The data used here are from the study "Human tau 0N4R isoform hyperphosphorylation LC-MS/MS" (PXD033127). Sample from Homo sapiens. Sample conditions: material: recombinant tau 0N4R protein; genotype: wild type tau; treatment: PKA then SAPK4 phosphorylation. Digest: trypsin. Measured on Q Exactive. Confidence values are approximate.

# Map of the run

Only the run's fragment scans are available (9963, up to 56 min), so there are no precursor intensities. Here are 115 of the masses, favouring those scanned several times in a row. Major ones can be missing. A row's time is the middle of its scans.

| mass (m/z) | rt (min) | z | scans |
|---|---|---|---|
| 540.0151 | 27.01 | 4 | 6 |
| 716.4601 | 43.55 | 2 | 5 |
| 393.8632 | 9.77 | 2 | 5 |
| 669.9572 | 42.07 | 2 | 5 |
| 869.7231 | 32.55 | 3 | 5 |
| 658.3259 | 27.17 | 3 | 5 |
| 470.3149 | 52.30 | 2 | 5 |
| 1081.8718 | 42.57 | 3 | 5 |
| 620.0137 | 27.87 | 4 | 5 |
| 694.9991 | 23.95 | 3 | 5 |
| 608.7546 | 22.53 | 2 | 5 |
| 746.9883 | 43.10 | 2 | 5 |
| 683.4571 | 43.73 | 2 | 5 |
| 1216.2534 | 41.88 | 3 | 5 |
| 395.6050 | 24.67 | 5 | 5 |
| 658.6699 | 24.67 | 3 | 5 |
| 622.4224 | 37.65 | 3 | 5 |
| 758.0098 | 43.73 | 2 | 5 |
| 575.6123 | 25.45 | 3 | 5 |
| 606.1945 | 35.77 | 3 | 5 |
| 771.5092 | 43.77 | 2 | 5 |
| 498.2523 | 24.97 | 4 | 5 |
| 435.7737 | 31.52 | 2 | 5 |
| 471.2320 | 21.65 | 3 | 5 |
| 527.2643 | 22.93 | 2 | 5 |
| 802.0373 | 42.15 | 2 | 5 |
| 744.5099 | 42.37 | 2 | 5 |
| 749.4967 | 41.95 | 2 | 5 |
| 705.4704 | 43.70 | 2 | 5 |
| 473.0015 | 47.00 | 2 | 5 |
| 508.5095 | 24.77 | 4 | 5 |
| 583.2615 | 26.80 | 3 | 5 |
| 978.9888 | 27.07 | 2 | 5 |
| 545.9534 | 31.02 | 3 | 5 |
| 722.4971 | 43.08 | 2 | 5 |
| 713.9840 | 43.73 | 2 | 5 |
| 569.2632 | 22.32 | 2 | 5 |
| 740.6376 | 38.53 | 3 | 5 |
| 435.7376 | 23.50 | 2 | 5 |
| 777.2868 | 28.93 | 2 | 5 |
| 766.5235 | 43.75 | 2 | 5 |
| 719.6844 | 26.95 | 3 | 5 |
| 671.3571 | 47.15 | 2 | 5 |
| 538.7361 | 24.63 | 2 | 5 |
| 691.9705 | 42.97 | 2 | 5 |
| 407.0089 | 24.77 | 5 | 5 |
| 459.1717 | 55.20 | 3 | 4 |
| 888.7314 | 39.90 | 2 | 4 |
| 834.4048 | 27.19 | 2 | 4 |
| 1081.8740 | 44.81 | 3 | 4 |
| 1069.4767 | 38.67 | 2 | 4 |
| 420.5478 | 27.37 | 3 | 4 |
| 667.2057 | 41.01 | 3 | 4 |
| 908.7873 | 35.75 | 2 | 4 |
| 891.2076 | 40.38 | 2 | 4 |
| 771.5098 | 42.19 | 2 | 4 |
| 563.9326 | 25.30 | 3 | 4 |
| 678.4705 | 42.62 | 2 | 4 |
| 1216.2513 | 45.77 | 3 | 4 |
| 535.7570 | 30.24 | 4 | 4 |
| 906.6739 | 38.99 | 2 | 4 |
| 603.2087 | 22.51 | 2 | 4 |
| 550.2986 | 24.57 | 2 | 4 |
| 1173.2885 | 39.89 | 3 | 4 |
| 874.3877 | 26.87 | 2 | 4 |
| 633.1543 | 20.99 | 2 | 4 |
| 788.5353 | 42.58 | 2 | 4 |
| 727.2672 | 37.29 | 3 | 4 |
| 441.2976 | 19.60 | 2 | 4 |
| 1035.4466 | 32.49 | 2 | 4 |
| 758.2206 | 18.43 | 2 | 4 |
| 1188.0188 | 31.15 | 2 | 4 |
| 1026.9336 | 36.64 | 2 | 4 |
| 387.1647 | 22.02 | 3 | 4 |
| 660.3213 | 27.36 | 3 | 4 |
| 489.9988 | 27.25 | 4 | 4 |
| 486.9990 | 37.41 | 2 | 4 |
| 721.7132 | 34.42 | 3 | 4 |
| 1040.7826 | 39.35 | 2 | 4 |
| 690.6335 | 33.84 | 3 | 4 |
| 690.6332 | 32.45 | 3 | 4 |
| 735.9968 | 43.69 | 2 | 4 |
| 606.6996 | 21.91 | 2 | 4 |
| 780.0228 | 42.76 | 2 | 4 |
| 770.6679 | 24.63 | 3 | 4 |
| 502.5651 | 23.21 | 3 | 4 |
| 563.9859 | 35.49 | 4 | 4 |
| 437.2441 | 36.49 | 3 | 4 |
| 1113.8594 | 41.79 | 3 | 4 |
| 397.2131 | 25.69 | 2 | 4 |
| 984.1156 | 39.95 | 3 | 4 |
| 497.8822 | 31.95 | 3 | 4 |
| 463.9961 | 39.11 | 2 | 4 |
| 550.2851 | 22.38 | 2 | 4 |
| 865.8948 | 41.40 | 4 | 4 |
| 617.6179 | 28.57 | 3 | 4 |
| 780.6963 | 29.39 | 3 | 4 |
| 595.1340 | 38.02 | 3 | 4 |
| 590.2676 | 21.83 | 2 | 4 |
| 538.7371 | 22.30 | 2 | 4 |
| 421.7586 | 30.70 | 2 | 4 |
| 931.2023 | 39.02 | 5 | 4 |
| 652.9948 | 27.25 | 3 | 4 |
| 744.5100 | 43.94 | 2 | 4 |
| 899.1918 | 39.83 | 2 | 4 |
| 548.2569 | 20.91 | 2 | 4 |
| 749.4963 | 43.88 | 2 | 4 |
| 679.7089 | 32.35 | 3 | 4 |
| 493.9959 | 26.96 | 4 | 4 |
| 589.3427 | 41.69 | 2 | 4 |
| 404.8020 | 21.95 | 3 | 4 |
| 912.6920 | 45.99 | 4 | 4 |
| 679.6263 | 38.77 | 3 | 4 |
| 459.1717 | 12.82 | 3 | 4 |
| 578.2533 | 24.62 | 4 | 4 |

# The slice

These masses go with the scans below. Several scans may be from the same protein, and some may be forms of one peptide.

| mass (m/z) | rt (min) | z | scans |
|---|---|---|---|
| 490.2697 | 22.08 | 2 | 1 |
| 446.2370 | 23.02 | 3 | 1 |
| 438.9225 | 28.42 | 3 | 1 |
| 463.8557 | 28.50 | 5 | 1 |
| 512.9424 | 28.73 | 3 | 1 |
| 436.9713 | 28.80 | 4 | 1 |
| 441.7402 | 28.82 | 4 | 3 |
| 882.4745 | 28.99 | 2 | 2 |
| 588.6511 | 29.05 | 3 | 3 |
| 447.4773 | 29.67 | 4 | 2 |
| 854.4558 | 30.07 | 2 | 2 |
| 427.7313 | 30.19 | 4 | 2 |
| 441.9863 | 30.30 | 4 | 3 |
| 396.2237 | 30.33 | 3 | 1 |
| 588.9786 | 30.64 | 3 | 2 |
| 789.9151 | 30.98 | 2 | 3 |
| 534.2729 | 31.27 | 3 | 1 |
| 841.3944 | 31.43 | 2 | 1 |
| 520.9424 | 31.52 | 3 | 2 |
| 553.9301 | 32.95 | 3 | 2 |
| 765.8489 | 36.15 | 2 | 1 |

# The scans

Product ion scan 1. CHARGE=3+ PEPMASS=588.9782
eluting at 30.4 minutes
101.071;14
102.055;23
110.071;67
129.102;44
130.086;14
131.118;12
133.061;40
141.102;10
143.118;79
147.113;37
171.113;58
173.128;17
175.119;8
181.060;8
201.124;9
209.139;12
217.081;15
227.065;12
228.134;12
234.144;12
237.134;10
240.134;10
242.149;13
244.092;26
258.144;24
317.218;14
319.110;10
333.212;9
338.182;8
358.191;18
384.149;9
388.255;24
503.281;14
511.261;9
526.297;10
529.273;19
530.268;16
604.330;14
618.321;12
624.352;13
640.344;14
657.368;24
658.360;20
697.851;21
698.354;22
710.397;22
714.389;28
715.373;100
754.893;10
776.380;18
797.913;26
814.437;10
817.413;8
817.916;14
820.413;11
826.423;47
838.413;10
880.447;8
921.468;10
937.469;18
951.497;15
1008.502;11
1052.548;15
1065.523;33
Peak labels:
110.07	immonium H
129.10	y1-H2O
130.09	y1-NH3
143.12	a2
147.11	y1
171.11	b2
173.13	internal SL-CO
201.12	internal SL
209.14	internal HV-CO
228.13	internal NI
237.13	internal HV
240.13	b3-H2O
258.14	b3
333.21	y2
338.18	internal THV
358.19	y7²⁺
618.32	y6
640.34	y12²⁺
697.85	y13²⁺
698.35	y13²⁺ M+1
715.37	y7
797.91	y15²⁺
814.44	b8
817.41	y16-H2O²⁺
817.92	y16-NH3²⁺
826.42	y16²⁺
951.50	b9
1052.55	y10
Best hit: IGSLDNITHVPGGGNK[+58.0055]K (75%) / none of these (25%)

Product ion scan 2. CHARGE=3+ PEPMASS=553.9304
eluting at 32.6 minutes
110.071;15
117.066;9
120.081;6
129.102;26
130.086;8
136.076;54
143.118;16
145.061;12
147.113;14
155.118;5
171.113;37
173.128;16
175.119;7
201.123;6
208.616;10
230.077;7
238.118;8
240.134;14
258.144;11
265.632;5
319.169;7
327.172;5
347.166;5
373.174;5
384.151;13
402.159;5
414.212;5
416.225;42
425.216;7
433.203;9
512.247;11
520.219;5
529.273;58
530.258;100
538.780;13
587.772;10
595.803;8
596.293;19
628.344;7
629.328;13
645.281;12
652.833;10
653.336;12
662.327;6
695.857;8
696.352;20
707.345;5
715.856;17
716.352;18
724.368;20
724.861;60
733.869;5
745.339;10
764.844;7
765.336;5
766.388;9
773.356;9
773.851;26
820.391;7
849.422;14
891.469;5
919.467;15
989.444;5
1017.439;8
Peak labels:
110.07	immonium H
117.07	internal GS-CO
129.10	y1-H2O
130.09	y1-NH3
143.12	a2
145.06	internal GS
147.11	y1
171.11	b2
173.13	internal SL-CO
201.12	internal SL
230.08	internal DN
240.13	b3-H2O
258.14	b3
265.63	y6²⁺
373.17	internal GSLD
384.15	internal PGGGN[+0.9840]
425.22	y9-H3PO4²⁺
433.20	y5
530.26	y6
538.78	y11-H3PO4²⁺
587.77	y11²⁺
596.29	y12-H3PO4²⁺
629.33	y7
645.28	y12²⁺
652.83	y13-H3PO4²⁺
653.34	y13-H3PO4²⁺ M+1
696.35	b7-NH3
724.86	y15-H3PO4²⁺
745.34	y14²⁺
764.84	y15-H2O²⁺
765.34	y15-NH3²⁺
766.39	y8
773.85	y15²⁺
849.42	y9-H3PO4
Best hit: IGSLDNIT[+79.9663]HVPGGGN[+0.9840]K (90%)

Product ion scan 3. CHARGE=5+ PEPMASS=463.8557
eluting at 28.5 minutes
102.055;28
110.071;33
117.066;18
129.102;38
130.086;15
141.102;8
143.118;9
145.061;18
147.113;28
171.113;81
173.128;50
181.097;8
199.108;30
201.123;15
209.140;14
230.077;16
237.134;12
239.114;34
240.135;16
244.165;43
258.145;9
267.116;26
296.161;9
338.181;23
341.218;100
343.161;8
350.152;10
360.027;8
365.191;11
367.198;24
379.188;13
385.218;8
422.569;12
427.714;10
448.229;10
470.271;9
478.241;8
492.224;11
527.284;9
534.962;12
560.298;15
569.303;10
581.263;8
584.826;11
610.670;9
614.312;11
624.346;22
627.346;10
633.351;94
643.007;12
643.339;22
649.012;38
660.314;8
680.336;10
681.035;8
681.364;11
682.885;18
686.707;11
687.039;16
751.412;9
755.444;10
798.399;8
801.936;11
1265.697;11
Compared with scan 2, this peptide measures about 655.47 Da heavier. Recurring here: scan 2's b2, b3 and y1.
Peak labels:
102.06	immonium E
110.07	immonium H
129.10	y1-H2O
130.09	y1-NH3
143.12	a2
147.11	y1
171.11	b2
240.14	b3-H2O
258.15	b3
338.18	internal THV
343.16	internal LDN
385.22	y3
422.57	y12³⁺
534.96	y15³⁺
584.83	y11²⁺
610.67	y17³⁺
624.35	y12-H2O²⁺
627.35	y5
633.35	y12²⁺
649.01	y18³⁺
682.89	y13²⁺
686.71	y19³⁺
687.04	y19³⁺ M+1
751.41	y14²⁺
755.44	y6
801.94	y15²⁺
1265.70	y12
Best hit: IGSLDNITHVPGGGNKKIETHK (99%)

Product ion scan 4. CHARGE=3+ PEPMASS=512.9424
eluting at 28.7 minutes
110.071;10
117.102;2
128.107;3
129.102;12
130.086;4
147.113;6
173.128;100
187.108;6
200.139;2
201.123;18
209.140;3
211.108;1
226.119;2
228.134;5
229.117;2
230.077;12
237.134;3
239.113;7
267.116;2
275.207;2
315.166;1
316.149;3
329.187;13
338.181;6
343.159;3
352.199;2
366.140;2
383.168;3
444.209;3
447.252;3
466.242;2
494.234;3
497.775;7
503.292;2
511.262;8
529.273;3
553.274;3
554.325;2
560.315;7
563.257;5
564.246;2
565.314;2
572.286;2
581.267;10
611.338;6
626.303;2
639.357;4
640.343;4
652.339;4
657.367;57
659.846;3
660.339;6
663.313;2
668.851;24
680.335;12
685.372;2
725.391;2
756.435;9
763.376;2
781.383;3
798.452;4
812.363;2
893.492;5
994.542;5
Peak labels:
110.07	immonium H
129.10	y1-H2O
130.09	y1-NH3
147.11	y1
173.13	a2
200.14	internal NI-CO
201.12	b2
209.14	internal HV-CO
228.13	internal NI
229.12	internal LD
230.08	internal DN
237.13	internal HV
239.11	internal TH
275.21	y2
316.15	b3
329.19	y7²⁺
338.18	internal THV
343.16	internal LDN
352.20	internal ITH
383.17	internal PGGGN
444.21	internal DNIT
447.25	y9²⁺
466.24	internal NITH
497.78	y10²⁺
503.29	y5
511.26	internal PGGGNK
560.32	y6
611.34	y12²⁺
640.34	y7-NH3
657.37	y7
659.85	y13-H2O²⁺
660.34	y13-NH3²⁺
668.85	y13²⁺
725.39	y14²⁺
756.44	y8
763.38	b7-H2O
781.38	b7
893.49	y9
994.54	y10
Best hit: SLDNITHVPGGGNKK (99%)

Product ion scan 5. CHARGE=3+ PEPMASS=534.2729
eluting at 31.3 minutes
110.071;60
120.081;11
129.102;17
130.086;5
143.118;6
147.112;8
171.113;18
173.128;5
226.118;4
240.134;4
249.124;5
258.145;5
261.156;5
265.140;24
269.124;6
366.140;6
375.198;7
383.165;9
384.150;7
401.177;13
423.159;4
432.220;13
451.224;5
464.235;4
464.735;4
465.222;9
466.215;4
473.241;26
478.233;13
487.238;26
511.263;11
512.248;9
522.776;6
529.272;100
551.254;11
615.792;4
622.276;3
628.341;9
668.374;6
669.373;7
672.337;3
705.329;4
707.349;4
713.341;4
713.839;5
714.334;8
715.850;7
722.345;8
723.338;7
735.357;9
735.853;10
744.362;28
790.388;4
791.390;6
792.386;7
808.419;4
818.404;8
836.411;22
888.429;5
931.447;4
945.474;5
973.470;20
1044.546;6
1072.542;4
Compared with scan 3, the neutral mass is about 714.45 Da lighter. Shared peaks include scan 3's b2, b3 and y1.
Peak labels:
110.07	immonium H
129.10	y1-H2O
130.09	y1-NH3
143.12	a2
147.11	y1
171.11	b2
240.13	b3-H2O
258.15	b3
261.16	y2
265.14	y6²⁺
269.12	internal PGGG
375.20	y4
383.17	internal PGGGN
432.22	y5
478.23	b9-H2O²⁺
487.24	b9²⁺
512.25	y6-NH3
529.27	y6
615.79	y12²⁺
622.28	b6
628.34	y7
672.34	y13²⁺
715.85	y14²⁺
735.36	b7
735.85	y15-NH3²⁺
744.36	y15²⁺
808.42	a8
818.40	b8-H2O
836.41	b8
945.47	a9
973.47	b9
1044.55	a10
1072.54	b10
Best hit: IGSLDNITHVPGGGNK + a sodium ion in place of a proton (+21.982 Da) (site open) (90%)

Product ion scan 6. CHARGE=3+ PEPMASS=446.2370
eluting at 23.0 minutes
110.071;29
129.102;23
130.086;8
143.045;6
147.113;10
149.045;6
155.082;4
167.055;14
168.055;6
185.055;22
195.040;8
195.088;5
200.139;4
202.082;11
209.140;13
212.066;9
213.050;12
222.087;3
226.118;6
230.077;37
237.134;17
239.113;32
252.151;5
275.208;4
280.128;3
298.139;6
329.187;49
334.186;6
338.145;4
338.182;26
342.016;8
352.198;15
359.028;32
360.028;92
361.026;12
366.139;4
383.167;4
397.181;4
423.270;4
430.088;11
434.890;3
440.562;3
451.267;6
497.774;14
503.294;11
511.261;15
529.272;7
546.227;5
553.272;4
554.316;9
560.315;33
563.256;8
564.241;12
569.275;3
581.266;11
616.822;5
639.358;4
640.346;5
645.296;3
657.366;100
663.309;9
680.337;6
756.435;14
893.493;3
Compared with scan 4, the neutral mass is about 200.12 Da lighter. Shared peaks include that scan's y2, y5, y6, y7, y7²⁺, y8, y9 and y10²⁺. Shifted by that mass: that scan's b7 to 581.27 (b5 here).
Peak labels:
110.07	immonium H
129.10	y1-H2O
130.09	y1-NH3
147.11	y1
155.08	internal PG
202.08	a2
209.14	internal HV-CO
212.07	b2-H2O
213.05	b2-NH3
230.08	b2
237.13	internal HV
239.11	internal TH
252.15	y5²⁺
275.21	y2
329.19	y7²⁺
334.19	internal HVP
338.18	internal THV
352.20	internal ITH
383.17	internal PGGGN
440.56	p-NH3³⁺
451.27	internal ITHV
497.77	y10²⁺
503.29	y5
511.26	internal PGGGNK
553.27	a5
554.32	y11²⁺
560.32	y6
563.26	b5-H2O
564.24	b5-NH3
581.27	b5
640.35	y7-NH3
657.37	y7
663.31	b6-NH3
680.34	b6
756.44	y8
893.49	y9
Best hit: DNITHVPGGGNKK (99%)

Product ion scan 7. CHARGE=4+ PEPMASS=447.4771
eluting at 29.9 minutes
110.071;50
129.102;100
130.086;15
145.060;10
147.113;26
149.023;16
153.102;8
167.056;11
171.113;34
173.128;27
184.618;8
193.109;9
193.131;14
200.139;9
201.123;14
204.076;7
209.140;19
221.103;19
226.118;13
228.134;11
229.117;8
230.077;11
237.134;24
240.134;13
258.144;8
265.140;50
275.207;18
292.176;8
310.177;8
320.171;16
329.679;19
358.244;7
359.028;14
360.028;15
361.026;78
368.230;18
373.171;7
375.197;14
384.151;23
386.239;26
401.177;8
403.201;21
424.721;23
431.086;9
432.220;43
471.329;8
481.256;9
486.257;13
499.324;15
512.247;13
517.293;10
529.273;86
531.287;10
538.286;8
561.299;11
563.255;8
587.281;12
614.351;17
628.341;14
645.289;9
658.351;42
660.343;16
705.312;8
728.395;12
Relative to scan 5, this peptide measures about 186.08 Da heavier. The peaks in common include that scan's y1, y4, y5, y6, y6²⁺ and y7.
Peak labels:
110.07	immonium H
129.10	y1-H2O
130.09	y1-NH3
147.11	y1
184.62	b4-H2O²⁺
240.13	internal IGS-H2O
258.14	internal IGS
265.14	y6²⁺
358.24	a4
368.23	b4-H2O
373.17	internal GSLD
375.20	y4
386.24	b4
424.72	y9-H3PO4²⁺
432.22	y5
471.33	a5
499.32	b5
512.25	y6-NH3
529.27	y6
531.29	b10-H3PO4²⁺
538.29	y11-H3PO4²⁺
614.35	b6
628.34	y7
728.40	b7
Best hit: KIGSLDNIT[+79.9663]HVPGGGNK (99%)

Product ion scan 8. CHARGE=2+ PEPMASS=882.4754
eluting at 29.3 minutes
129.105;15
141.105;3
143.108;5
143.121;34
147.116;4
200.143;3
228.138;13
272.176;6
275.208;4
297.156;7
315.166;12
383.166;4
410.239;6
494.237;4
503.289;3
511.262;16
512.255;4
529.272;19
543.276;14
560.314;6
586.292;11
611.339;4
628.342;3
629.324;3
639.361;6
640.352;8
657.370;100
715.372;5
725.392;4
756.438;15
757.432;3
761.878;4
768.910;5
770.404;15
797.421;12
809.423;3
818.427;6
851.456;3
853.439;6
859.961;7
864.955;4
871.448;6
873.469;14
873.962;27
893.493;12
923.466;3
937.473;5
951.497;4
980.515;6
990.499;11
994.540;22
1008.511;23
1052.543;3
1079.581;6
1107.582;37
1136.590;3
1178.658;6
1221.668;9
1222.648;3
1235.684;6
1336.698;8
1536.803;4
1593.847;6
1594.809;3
Against scan 4, the neutral mass is about 227.13 Da heavier. Recurring here: that scan's y5, y6, y7, y8, y9, y10, y12²⁺ and y14²⁺. Moved by the same mass: that scan's b3 to 543.28 (b5 here), b7 to 1008.51 (b9 here).
Peak labels:
275.21	y2
297.16	b3-H2O
315.17	b3
383.17	internal PGGGN
410.24	b4-H2O
503.29	y5
511.26	internal PGGGNK
543.28	b5
560.31	y6
611.34	y12²⁺
657.37	y7
725.39	y14²⁺
756.44	y8
768.91	y15²⁺
770.40	b7
797.42	y16²⁺
809.42	b16²⁺
853.44	b8-H2O
871.45	b8
873.47	p-H2O²⁺
873.96	p-NH3²⁺
893.49	y9
980.52	a9
990.50	b9-H2O
994.54	y10
1008.51	b9
1079.58	a10
1107.58	b10
1221.67	y12
1336.70	y13
1536.80	y15
1593.85	y16
Best hit: [+57.0215]-IGSLDNITHVPGGGNKK (90%)

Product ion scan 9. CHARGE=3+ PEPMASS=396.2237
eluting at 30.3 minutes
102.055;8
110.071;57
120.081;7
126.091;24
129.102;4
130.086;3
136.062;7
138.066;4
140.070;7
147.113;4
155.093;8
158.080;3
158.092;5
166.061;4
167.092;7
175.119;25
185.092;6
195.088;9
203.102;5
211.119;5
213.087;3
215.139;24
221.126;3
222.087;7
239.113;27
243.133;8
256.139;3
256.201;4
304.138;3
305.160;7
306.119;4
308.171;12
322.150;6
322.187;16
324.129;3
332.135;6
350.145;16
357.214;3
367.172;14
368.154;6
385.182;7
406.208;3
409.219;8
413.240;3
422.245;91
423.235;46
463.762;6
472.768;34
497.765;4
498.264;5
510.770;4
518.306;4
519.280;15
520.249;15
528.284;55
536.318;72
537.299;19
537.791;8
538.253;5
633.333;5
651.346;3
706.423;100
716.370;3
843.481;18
Peak labels:
102.06	immonium E
110.07	immonium H
120.08	immonium F
126.09	immonium K(ac)-NH3
158.09	y1-NH3
175.12	y1
211.12	internal TH-CO
215.14	a2
239.11	internal TH
243.13	b2
305.16	y2-NH3
308.17	internal HK[+42.0106]
322.19	y2
350.15	internal ETH-H2O
368.15	internal ETH
406.21	y3-NH3
409.22	internal THK[+42.0106]
413.24	y6-H2O²⁺
422.25	y6²⁺
423.24	y3
463.76	y7-H2O²⁺
472.77	y7²⁺
498.26	b8-NH3²⁺
518.31	y4-H2O
528.28	y8-H2O²⁺
536.32	y4
633.33	b5-H2O
651.35	b5
706.42	y5
843.48	y6
Best hit: IETHK[+42.0106]LTFR (90%)

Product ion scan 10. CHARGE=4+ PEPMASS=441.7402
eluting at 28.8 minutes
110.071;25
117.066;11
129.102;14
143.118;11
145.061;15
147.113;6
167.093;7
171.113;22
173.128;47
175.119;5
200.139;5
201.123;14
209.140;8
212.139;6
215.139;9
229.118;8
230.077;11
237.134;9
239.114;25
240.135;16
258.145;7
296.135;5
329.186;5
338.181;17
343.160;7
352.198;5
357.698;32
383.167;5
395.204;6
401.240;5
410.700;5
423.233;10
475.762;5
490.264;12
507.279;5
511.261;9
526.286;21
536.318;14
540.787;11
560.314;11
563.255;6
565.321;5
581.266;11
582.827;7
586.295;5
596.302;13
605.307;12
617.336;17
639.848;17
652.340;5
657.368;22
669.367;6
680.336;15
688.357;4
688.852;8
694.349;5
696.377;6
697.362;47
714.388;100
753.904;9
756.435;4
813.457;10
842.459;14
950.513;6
Relative to scan 3, this peptide measures about 551.31 Da lighter. Shared peaks include that scan's b2, b3 and y1. Moved by the same mass, divided by the ion's charge: that scan's y12 to 714.39 (y7 here), y12²⁺ to 357.70 (y7²⁺ here), y14²⁺ to 475.76 (y9²⁺ here), y15²⁺ to 526.29 (y10²⁺ here).
Peak labels:
110.07	immonium H
117.07	internal GS-CO
129.10	y1-H2O
143.12	a2
145.06	internal GS
147.11	y1
171.11	b2
173.13	internal SL-CO
201.12	internal SL
209.14	internal HV-CO
215.14	internal IT
229.12	internal LD
230.08	internal DN
237.13	internal HV
239.11	internal TH
240.14	b3-H2O
258.15	b3
338.18	internal THV
343.16	internal LDN
352.20	internal ITH
357.70	y7²⁺
383.17	internal PGGGN
475.76	y9²⁺
526.29	y10²⁺
560.31	y5
582.83	y11²⁺
617.34	y6
639.85	y12²⁺
688.36	y13-H2O²⁺
688.85	y13-NH3²⁺
697.36	y13²⁺
714.39	y7
753.90	y14²⁺
813.46	y8
950.51	y9
Best hit: IGSLDNITHVPGGGNK[+57.0215]K (70%) / none of these (30%)

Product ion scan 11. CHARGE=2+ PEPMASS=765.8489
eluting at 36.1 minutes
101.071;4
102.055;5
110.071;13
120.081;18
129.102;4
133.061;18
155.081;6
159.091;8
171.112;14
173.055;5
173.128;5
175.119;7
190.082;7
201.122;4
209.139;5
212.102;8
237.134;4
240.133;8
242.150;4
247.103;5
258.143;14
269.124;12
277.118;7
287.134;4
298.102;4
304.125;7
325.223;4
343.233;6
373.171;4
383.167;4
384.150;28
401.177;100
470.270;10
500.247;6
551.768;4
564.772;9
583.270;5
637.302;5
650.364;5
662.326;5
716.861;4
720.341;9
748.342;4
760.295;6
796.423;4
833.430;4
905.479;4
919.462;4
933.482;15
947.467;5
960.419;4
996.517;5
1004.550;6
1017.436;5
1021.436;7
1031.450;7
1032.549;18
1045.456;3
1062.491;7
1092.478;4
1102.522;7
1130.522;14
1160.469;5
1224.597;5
Compared with scan 2, this peptide measures about 129.09 Da lighter. The peaks in common include scan 2's b2 and b3. Shifted by that mass: that scan's y5 to 304.13 (y4 here), y6 to 401.18 (y5 here), y7 to 500.25 (y6 here), y8 to 637.30 (y7 here).
Peak labels:
110.07	immonium H
133.06	y1
155.08	internal PG
171.11	b2
173.06	y2-NH3
173.13	internal SL-CO
190.08	y2
201.12	internal SL
209.14	internal HV-CO
212.10	internal PGG
237.13	internal HV
240.13	b3-H2O
247.10	y3
258.14	b3
269.12	internal PGGG
304.13	y4
373.17	internal GSLD
384.15	y5-NH3
401.18	y5
500.25	y6
583.27	b6-NH3
637.30	y7
716.86	p-H3PO4²⁺
720.34	y8-H3PO4
796.42	b8-H3PO4
833.43	y9-H3PO4
933.48	b9-H3PO4
947.47	y10-H3PO4
1031.45	b9
1032.55	b10-H3PO4
1062.49	y11-H3PO4
1102.52	a10
1130.52	b10
1160.47	y11
Best hit: IGSLDNIT[+79.9663]HVPGGGN (99%)

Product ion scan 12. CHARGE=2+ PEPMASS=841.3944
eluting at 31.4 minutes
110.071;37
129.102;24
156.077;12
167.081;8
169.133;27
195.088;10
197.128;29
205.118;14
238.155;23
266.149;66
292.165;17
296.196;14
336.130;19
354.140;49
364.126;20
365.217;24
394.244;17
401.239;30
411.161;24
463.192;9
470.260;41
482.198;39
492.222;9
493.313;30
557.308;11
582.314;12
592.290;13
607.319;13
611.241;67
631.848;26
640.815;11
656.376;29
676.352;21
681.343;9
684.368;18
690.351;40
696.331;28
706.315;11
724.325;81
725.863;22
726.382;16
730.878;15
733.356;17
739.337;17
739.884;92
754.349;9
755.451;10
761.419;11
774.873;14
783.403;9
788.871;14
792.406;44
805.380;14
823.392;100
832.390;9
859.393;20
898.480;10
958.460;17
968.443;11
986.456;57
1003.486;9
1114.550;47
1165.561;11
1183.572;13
Peak labels:
110.07	immonium H
169.13	internal PV-CO
195.09	internal HG
197.13	internal PV
205.12	y2
292.17	internal YK
296.20	internal PVV
336.13	b3-H2O
354.14	b3
364.13	internal S[+79.9663]PV
401.24	y4
411.16	b4
463.19	internal S[+79.9663]PVV
470.26	y5-H3PO4
482.20	b5
492.22	internal KS[+79.9663]PV
592.29	b11-H3PO4²⁺
611.24	b6
640.82	b12-H3PO4²⁺
684.37	y13-H3PO4²⁺
690.35	b13-H3PO4²⁺
696.33	y6
706.32	b7-H2O
724.33	b7
733.36	y13²⁺
739.34	b13²⁺
739.88	b14-H3PO4²⁺
761.42	y7-H3PO4
788.87	b14²⁺
792.41	p-H3PO4²⁺
805.38	b8-H2O
823.39	b8
832.39	p-H2O²⁺
859.39	y7
958.46	y8
968.44	b9-H2O
986.46	b9
1114.55	b10
1183.57	b11-H3PO4
Best hit: TDHGAEIVYKS[+79.9663]PVVS (99%)

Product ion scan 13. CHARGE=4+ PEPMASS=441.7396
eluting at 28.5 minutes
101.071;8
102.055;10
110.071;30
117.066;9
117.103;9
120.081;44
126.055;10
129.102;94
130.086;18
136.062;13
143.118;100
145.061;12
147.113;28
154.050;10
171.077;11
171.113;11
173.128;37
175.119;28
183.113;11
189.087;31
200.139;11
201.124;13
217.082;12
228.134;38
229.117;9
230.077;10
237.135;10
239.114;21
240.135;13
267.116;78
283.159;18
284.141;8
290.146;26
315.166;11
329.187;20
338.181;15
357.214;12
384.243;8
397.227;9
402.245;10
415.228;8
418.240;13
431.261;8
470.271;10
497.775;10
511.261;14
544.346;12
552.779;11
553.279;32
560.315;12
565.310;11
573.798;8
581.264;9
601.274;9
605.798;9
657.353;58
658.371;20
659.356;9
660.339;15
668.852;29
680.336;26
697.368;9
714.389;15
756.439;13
The same neutral mass as scan 8, in a different charge state. Shared peaks include scan 8's b3, y6 and y8.
Peak labels:
110.07	immonium H
129.10	y1-H2O
130.09	y1-NH3
143.12	a1
147.11	y1
171.11	b1
200.14	a2
228.13	b2
315.17	b3
329.19	y7²⁺
338.18	internal THV
497.78	y10²⁺
511.26	internal PGGGNK
560.32	y6
660.34	y13-NH3²⁺
668.85	y13²⁺
756.44	y8
Best hit: [+57.0215]-IGSLDNITHVPGGGNKK (80%) / none of these (20%)

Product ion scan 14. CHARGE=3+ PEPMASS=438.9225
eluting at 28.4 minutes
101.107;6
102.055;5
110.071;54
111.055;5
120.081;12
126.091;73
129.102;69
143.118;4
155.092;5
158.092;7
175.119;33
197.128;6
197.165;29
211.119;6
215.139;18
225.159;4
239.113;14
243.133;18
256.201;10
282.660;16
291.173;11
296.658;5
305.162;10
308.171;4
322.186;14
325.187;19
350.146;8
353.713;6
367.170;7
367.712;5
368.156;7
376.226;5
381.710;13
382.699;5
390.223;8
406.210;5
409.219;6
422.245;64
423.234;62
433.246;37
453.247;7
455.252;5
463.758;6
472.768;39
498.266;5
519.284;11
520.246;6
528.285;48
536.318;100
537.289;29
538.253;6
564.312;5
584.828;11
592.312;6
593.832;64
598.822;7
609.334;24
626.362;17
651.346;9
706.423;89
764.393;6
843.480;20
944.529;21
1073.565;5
Against scan 9, this peptide measures about 128.10 Da heavier. Shared peaks include scan 9's y1, y2, y3, y4, y5, y6, y6²⁺ and y7²⁺.
Peak labels:
101.11	a1
102.06	immonium E
110.07	immonium H
120.08	immonium F
126.09	immonium K(ac)-NH3
143.12	immonium K(ac)
158.09	y1-NH3
175.12	y1
197.13	internal LT-H2O
211.12	internal TH-CO
215.14	internal LT
225.16	b2-NH3
239.11	internal TH
243.13	internal IE
296.66	b5-NH3²⁺
305.16	y2-NH3
308.17	internal HK[+42.0106]
322.19	y2
350.15	internal ETH-H2O
353.71	y5²⁺
368.16	internal ETH
381.71	b6-NH3²⁺
390.22	b6²⁺
406.21	y3-NH3
409.22	internal THK[+42.0106]
422.25	y6²⁺
423.23	y3
433.25	p-NH3³⁺
455.25	b4-NH3
463.76	y7-H2O²⁺
472.77	y7²⁺
528.29	y8-H2O²⁺
536.32	y4
537.29	y8²⁺
584.83	y9-H2O²⁺
592.31	b5-NH3
593.83	y9²⁺
609.33	b5
706.42	y5
843.48	y6
944.53	y7
1073.57	y8
Best hit: KIETHK[+42.0106]LTFR (90%)

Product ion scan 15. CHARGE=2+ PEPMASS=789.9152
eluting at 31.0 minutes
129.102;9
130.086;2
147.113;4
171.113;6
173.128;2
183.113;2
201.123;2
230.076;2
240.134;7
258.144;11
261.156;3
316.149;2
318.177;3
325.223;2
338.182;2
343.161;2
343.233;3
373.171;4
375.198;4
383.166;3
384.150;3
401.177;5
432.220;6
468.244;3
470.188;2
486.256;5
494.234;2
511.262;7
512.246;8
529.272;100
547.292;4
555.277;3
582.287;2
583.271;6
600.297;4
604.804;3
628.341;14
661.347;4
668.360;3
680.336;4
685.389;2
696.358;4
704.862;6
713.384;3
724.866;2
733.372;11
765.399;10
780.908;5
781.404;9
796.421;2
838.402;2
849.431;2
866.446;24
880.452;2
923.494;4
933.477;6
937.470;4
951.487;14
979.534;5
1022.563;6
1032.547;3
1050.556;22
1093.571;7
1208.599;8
Against scan 5, this peptide measures about 21.98 Da lighter. Recurring here: scan 5's b2, b3, y1, y2, y4, y5, y6 and y7. Moved by the same mass, divided by the ion's charge: that scan's b6 to 600.30, b7 to 713.38, b9 to 951.49, b10 to 1050.56, y12²⁺ to 604.80.
Peak labels:
129.10	y1-H2O
130.09	y1-NH3
147.11	y1
171.11	b2
173.13	internal SL-CO
183.11	internal SL-H2O
201.12	internal SL
230.08	internal DN
240.13	b3-H2O
258.14	b3
261.16	y2
316.15	internal SLD
318.18	y3
338.18	internal THV
343.16	internal LDN
373.17	internal GSLD
375.20	y4
383.17	internal PGGGN
432.22	y5
468.24	b5-H2O
486.26	b5
512.25	y6-NH3
529.27	y6
547.29	y11²⁺
582.29	b6-H2O
583.27	b6-NH3
600.30	b6
604.80	y12²⁺
628.34	y7
661.35	y13²⁺
685.39	a7
696.36	b7-NH3
704.86	y14²⁺
713.38	b7
724.87	y15-NH3²⁺
733.37	y15²⁺
765.40	y8
780.91	p-H2O²⁺
781.40	p-NH3²⁺
796.42	b8-H2O
866.45	y9
923.49	a9
933.48	b9-H2O
951.49	b9
979.53	y10
1022.56	a10
1032.55	b10-H2O
1050.56	b10
1093.57	y11
1208.60	y12
Best hit: IGSLDNITHVPGGGNK (99%)

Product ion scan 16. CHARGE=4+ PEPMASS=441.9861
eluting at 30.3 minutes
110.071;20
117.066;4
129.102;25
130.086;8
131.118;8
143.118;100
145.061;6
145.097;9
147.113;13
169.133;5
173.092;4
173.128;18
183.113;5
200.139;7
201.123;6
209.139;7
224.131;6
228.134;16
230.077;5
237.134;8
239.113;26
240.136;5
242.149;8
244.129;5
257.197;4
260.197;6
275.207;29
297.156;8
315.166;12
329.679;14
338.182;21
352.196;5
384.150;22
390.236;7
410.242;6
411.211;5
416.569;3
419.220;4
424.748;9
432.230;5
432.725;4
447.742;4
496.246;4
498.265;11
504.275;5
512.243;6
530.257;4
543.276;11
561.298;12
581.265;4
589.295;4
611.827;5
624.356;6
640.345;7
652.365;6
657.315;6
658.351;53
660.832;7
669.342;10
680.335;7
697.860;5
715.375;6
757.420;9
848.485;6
Peak labels:
110.07	immonium H
129.10	y1-H2O
130.09	y1-NH3
143.12	a2
147.11	y1
224.13	y3²⁺
240.14	b3-H2O
244.13	y4-NH3²⁺
338.18	internal THV
352.20	internal ITH
504.28	y4
561.30	y5
640.35	y12²⁺
697.86	y13²⁺
715.38	y7
Best hit: IGSLDNITHVPGGGNK[+58.0055]K (20%) / IGSLDNITHVGPGGNK[+58.0055]K (10%) / none of these (70%)
The order of two neighbouring residues is in doubt.

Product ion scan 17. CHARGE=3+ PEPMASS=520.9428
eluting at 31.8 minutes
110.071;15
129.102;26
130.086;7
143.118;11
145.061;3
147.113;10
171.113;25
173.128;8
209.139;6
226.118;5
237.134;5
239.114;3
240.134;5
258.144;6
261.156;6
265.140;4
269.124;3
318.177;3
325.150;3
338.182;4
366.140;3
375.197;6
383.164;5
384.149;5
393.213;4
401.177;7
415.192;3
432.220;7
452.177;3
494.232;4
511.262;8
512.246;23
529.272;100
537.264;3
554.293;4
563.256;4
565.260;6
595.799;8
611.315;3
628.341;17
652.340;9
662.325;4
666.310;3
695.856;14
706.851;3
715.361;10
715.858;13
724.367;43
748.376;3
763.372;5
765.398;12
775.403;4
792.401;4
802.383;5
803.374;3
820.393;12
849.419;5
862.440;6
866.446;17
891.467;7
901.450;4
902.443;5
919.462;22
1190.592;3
Relative to scan 15, this peptide measures about 18.01 Da lighter. Recurring here: that scan's y2, y3, y4, y5, y6, y7, y8 and y9. Moved by the same mass, divided by the ion's charge: that scan's y12 to 1190.59, y12²⁺ to 595.80, y13²⁺ to 652.34, y14²⁺ to 695.86, y15²⁺ to 724.37.
Peak labels:
110.07	immonium H
129.10	y1-H2O
130.09	y1-NH3
143.12	a2
145.06	internal GS
147.11	y1
171.11	b2
209.14	internal HV-CO
237.13	internal HV
239.11	internal TH
240.13	b3-H2O
258.14	b3
261.16	y2
265.14	y6²⁺
269.12	internal PGGG
318.18	y3
325.15	internal LD[-18.0106]N
338.18	internal THV
375.20	y4
383.16	internal PGGGN
415.19	y5-NH3
432.22	y5
512.25	y6-NH3
529.27	y6
565.26	b6-NH3
595.80	y12²⁺
611.32	y7-NH3
628.34	y7
652.34	y13²⁺
695.86	y14²⁺
715.36	y15-H2O²⁺
715.86	y15-NH3²⁺
724.37	y15²⁺
748.38	y8-NH3
765.40	y8
849.42	y9-NH3
866.45	y9
1190.59	y12
Best hit: IGSLD[-18.0106]NITHVPGGGNK (85%) / none of these (15%)

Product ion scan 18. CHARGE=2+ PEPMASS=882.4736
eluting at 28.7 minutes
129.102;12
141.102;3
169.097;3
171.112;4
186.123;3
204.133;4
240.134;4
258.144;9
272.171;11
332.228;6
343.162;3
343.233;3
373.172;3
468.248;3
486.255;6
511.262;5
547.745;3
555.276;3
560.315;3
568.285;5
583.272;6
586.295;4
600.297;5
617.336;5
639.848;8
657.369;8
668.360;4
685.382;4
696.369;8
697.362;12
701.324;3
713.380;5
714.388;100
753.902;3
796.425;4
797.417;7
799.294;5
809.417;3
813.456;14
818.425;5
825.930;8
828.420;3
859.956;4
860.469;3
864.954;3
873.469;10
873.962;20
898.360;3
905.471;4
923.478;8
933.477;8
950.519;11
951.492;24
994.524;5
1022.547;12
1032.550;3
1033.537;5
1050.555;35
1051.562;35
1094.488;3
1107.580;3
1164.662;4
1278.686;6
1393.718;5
Relative to scan 15, this peptide measures about 185.12 Da heavier. Shared peaks include scan 15's b2, b3, b5, b6, b7, b9 and b10. Shifted by that mass: scan 15's y1 to 332.23 (y2 here), y4 to 560.32 (y5 here), y5 to 617.34 (y6 here), y6 to 714.39 (y7 here), y7 to 813.46 (y8 here).
Peak labels:
129.10	y1-H2O
171.11	b2
240.13	b3-H2O
258.14	b3
332.23	y2
343.16	internal LDN
373.17	internal GSLD
468.25	b5-H2O
486.26	b5
560.32	y5
568.29	internal PGGGNK[+57.0215]
583.27	b6-NH3
600.30	b6
617.34	y6
639.85	y12²⁺
685.38	a7
697.36	y13²⁺
713.38	b7
714.39	y7
753.90	y14²⁺
796.43	b8-H2O
797.42	y15²⁺
809.42	b16²⁺
813.46	y8
825.93	y16²⁺
873.47	p-H2O²⁺
873.96	p-NH3²⁺
933.48	b9-H2O
950.52	y9
951.49	b9
1032.55	b10-H2O
1033.54	b10-NH3
1050.56	b10
1051.56	y10
1278.69	y12
1393.72	y13
Best hit: IGSLDNITHVPGGGNK[+57.0215]K (65%) / IGSLDNITHVPGGGNKK[+57.0215] (5%) / none of these (30%)
The site of the modification is ambiguous.

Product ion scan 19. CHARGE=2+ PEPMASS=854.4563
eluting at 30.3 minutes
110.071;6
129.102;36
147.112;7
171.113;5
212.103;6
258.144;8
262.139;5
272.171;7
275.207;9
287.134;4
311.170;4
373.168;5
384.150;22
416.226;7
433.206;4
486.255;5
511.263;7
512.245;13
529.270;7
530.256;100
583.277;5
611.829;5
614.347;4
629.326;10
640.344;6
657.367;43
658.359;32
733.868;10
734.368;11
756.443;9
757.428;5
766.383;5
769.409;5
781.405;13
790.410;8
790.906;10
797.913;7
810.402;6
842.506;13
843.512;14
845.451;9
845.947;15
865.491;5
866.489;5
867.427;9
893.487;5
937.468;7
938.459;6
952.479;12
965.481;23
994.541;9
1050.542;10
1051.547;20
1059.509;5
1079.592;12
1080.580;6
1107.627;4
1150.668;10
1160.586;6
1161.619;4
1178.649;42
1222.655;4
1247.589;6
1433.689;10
Compared with scan 8, the neutral mass is about 56.04 Da lighter. Shared peaks include scan 8's y2, y7, y8, y9 and y10. Moved by the same mass, divided by the ion's charge: that scan's b9 to 952.48, b10 to 1051.55, b16²⁺ to 781.41, y16²⁺ to 769.41 (y15²⁺ here).
Peak labels:
110.07	immonium H
129.10	y1-H2O
147.11	y1
171.11	b2
212.10	internal PGG
258.14	b3
275.21	y2
311.17	internal VPGG
373.17	internal GSLD
486.26	b5
511.26	internal PGGGNK
583.28	b6-H2O
611.83	y12²⁺
640.34	y7-NH3
657.37	y7
756.44	y8
769.41	y15²⁺
781.41	b16²⁺
797.91	y16²⁺
845.45	p-H2O²⁺
845.95	p-NH3²⁺
893.49	y9
952.48	b9
994.54	y10
1051.55	b10
1107.63	y11
1222.66	y12
1433.69	b15
Best hit: IGSLDN[+0.9840]ITHVPGGGNKK (99%)

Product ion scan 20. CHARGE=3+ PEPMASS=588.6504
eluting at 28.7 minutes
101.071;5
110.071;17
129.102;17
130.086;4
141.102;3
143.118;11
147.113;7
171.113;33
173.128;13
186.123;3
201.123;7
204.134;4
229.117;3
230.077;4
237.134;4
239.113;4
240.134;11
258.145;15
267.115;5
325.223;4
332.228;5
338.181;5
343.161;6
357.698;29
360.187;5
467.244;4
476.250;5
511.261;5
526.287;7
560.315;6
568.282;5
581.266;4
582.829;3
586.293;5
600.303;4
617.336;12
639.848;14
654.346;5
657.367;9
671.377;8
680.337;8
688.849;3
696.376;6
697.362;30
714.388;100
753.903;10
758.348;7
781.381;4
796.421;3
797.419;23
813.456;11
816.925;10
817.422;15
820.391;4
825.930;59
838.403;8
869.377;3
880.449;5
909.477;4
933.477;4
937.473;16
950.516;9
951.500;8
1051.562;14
Against scan 19, the neutral mass is about 56.03 Da heavier. Shared peaks include scan 19's b2, b3 and y1. Shifted by that mass, divided by the ion's charge: that scan's y12²⁺ to 639.85, y15²⁺ to 797.42, y16²⁺ to 825.93.
Peak labels:
110.07	immonium H
129.10	y1-H2O
130.09	y1-NH3
143.12	a2
147.11	y1
171.11	b2
173.13	internal SL-CO
201.12	internal SL
229.12	internal LD
230.08	internal DN
237.13	internal HV
239.11	internal TH
240.13	b3-H2O
258.15	b3
332.23	y2
338.18	internal THV
343.16	internal LDN
357.70	y7²⁺
467.24	b9-H2O²⁺
476.25	b9²⁺
526.29	y10²⁺
560.32	y5
568.28	internal PGGGNK[+57.0215]
582.83	y11²⁺
600.30	b6
617.34	y6
639.85	y12²⁺
688.85	y13-NH3²⁺
697.36	y13²⁺
714.39	y7
753.90	y14²⁺
796.42	b8-H2O
797.42	y15²⁺
813.46	y8
816.93	y16-H2O²⁺
817.42	y16-NH3²⁺
825.93	y16²⁺
933.48	b9-H2O
950.52	y9
1051.56	y10
Best hit: IGSLDNITHVPGGGNK[+57.0215]K (75%) / none of these (25%)

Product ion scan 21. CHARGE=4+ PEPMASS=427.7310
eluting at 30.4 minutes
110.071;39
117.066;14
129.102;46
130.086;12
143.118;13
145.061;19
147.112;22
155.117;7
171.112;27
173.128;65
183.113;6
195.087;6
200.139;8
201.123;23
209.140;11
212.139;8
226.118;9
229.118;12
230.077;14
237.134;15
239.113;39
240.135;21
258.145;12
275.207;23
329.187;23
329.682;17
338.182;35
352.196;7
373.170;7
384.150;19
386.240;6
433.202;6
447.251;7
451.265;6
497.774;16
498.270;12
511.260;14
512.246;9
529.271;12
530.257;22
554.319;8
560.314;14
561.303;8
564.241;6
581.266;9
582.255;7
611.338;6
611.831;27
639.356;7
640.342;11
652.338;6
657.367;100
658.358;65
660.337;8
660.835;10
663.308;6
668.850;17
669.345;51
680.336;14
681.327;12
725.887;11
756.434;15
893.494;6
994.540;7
Same neutral mass as scan 19, in a different charge state and at about the same time. Shared peaks include scan 19's b3, y1, y2, y7, y8, y9, y10 and y12²⁺.
Peak labels:
110.07	immonium H
117.07	internal GS-CO
129.10	y1-H2O
130.09	y1-NH3
143.12	a2
145.06	internal GS
147.11	y1
171.11	b2
173.13	internal SL-CO
183.11	internal SL-H2O
201.12	internal SL
209.14	internal HV-CO
229.12	internal LD
237.13	internal HV
239.11	internal TH
240.14	b3-H2O
258.15	b3
275.21	y2
329.19	y7²⁺
338.18	internal THV
352.20	internal ITH
373.17	internal GSLD
447.25	y9²⁺
451.27	internal ITHV
497.77	y10²⁺
511.26	internal PGGGNK
554.32	y11²⁺
560.31	y6
611.83	y12²⁺
640.34	y7-NH3
657.37	y7
660.34	b14²⁺
660.84	y13-NH3²⁺
669.35	y13²⁺
725.89	y14²⁺
756.43	y8
893.49	y9
994.54	y10
Best hit: IGSLDN[+0.9840]ITHVPGGGNKK (95%)

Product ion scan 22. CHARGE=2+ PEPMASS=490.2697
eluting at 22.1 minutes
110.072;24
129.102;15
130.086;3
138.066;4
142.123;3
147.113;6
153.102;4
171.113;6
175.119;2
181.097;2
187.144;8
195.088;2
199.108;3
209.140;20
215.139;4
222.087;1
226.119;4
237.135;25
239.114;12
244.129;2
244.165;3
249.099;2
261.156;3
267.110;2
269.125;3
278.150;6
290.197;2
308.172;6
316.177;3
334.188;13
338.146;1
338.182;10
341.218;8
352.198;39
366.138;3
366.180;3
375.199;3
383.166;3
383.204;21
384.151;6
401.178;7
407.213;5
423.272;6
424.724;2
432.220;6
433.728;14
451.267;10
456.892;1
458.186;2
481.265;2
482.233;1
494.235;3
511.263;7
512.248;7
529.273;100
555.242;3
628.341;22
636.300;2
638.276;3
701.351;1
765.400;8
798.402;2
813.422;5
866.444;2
Against scan 15, this peptide measures about 599.29 Da lighter. The peaks in common include scan 15's y1, y2, y4, y5, y6, y7, y8 and y9. Moved by the same mass, divided by the ion's charge: that scan's b9 to 352.20 (b3 here), b10 to 451.27 (b4 here), y15²⁺ to 433.73 (y9²⁺ here).
Peak labels:
110.07	immonium H
129.10	y1-H2O
130.09	y1-NH3
147.11	y1
187.14	a2
209.14	internal HV-CO
215.14	b2
237.14	internal HV
239.11	internal TH
244.13	y2-NH3
261.16	y2
269.13	internal PGGG
334.19	b3-H2O
338.18	internal THV
352.20	b3
375.20	y4
383.17	internal PGGGN
383.20	y8²⁺
423.27	a4
424.72	y9-H2O²⁺
432.22	y5
433.73	y9²⁺
451.27	b4
481.27	p-H2O²⁺
512.25	y6-NH3
529.27	y6
628.34	y7
765.40	y8
866.44	y9
Best hit: ITHVPGGGNK (99%)

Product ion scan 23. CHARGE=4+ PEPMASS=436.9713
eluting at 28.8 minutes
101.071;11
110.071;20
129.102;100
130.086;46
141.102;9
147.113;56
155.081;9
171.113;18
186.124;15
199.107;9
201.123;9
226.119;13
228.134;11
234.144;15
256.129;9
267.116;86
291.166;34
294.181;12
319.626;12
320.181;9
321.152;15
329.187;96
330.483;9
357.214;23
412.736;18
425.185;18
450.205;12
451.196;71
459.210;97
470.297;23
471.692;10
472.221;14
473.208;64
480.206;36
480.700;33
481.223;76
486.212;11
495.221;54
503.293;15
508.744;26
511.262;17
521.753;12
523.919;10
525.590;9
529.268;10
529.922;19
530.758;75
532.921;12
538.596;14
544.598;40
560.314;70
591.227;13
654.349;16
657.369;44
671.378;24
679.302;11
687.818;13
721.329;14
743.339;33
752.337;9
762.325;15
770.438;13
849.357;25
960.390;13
Relative to scan 8, the neutral mass is about 19.08 Da lighter. The peaks in common include that scan's y5, y6 and y7.
Peak labels:
110.07	immonium H
129.10	y1-H2O
130.09	y1-NH3
147.11	y1
171.11	b2
329.19	y7²⁺
486.21	b9-H2O²⁺
495.22	b9²⁺
503.29	y5
511.26	internal PGGGNK
525.59	y15³⁺
544.60	y16³⁺
560.31	y6
657.37	y7
687.82	y13²⁺
Best hit: IGSLDNITHVPGGGNKK + a calcium ion in place of two protons (+37.947 Da) (site open) (90%)

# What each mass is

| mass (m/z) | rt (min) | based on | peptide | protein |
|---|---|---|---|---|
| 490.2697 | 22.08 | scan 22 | ITHVPGGGNK | MAPT |
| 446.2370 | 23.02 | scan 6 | DNITHVPGGGNKK | MAPT |
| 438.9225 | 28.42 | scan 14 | KIETHK[+42.0106]LTFR | MAPT |
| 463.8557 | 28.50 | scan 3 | IGSLDNITHVPGGGNKKIETHK | MAPT |
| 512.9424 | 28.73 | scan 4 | SLDNITHVPGGGNKK | MAPT |
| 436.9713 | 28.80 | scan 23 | IGSLDNITHVPGGGNKK with a calcium ion in place of two protons (+37.947 Da) (unlocalised) | MAPT |
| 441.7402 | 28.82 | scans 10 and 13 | [+57.0215]-IGSLDNITHVPGGGNKK (uncertain) | MAPT, if the peptide is right |
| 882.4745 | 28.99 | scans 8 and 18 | [+57.0215]-IGSLDNITHVPGGGNKK | MAPT |
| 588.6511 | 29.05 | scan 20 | IGSLDNITHVPGGGNK[+57.0215]K (uncertain) | MAPT, if the peptide is right |
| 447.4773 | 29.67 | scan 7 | KIGSLDNIT[+79.9663]HVPGGGNK | MAPT |
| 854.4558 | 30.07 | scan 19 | IGSLDN[+0.9840]ITHVPGGGNKK | MAPT |
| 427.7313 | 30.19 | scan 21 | IGSLDN[+0.9840]ITHVPGGGNKK | MAPT |
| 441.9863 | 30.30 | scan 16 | IGSLDNITHVPGGGNK[+58.0055]K (only a guess) | MAPT, if the peptide is right |
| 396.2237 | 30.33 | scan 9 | IETHK[+42.0106]LTFR | MAPT |
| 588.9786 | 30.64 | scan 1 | IGSLDNITHVPGGGNK[+58.0055]K (uncertain) | MAPT, if the peptide is right |
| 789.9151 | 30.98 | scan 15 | IGSLDNITHVPGGGNK | MAPT |
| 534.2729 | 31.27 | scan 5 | IGSLDNITHVPGGGNK and a sodium ion in place of a proton (+21.982 Da), position not fixed by the fragments | MAPT |
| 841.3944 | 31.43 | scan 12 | TDHGAEIVYKS[+79.9663]PVVS | MAPT |
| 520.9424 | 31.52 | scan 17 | IGSLD[-18.0106]NITHVPGGGNK | MAPT |
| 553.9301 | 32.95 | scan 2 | IGSLDNIT[+79.9663]HVPGGGN[+0.9840]K | MAPT |
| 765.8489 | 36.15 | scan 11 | IGSLDNIT[+79.9663]HVPGGGN | MAPT |

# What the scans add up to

- Scans 2, 3, 4, 5, 6, 7, 8, 9, 11, 12, 14, 15, 17, 19, 21, 22 and 23: 11 peptides of Microtubule-associated protein tau (MAPT, P10636). These scans cover residues 670-696 and 703-717 of its 758 residues. Scans 1, 10, 13, 16, 18 and 20 may belong here too.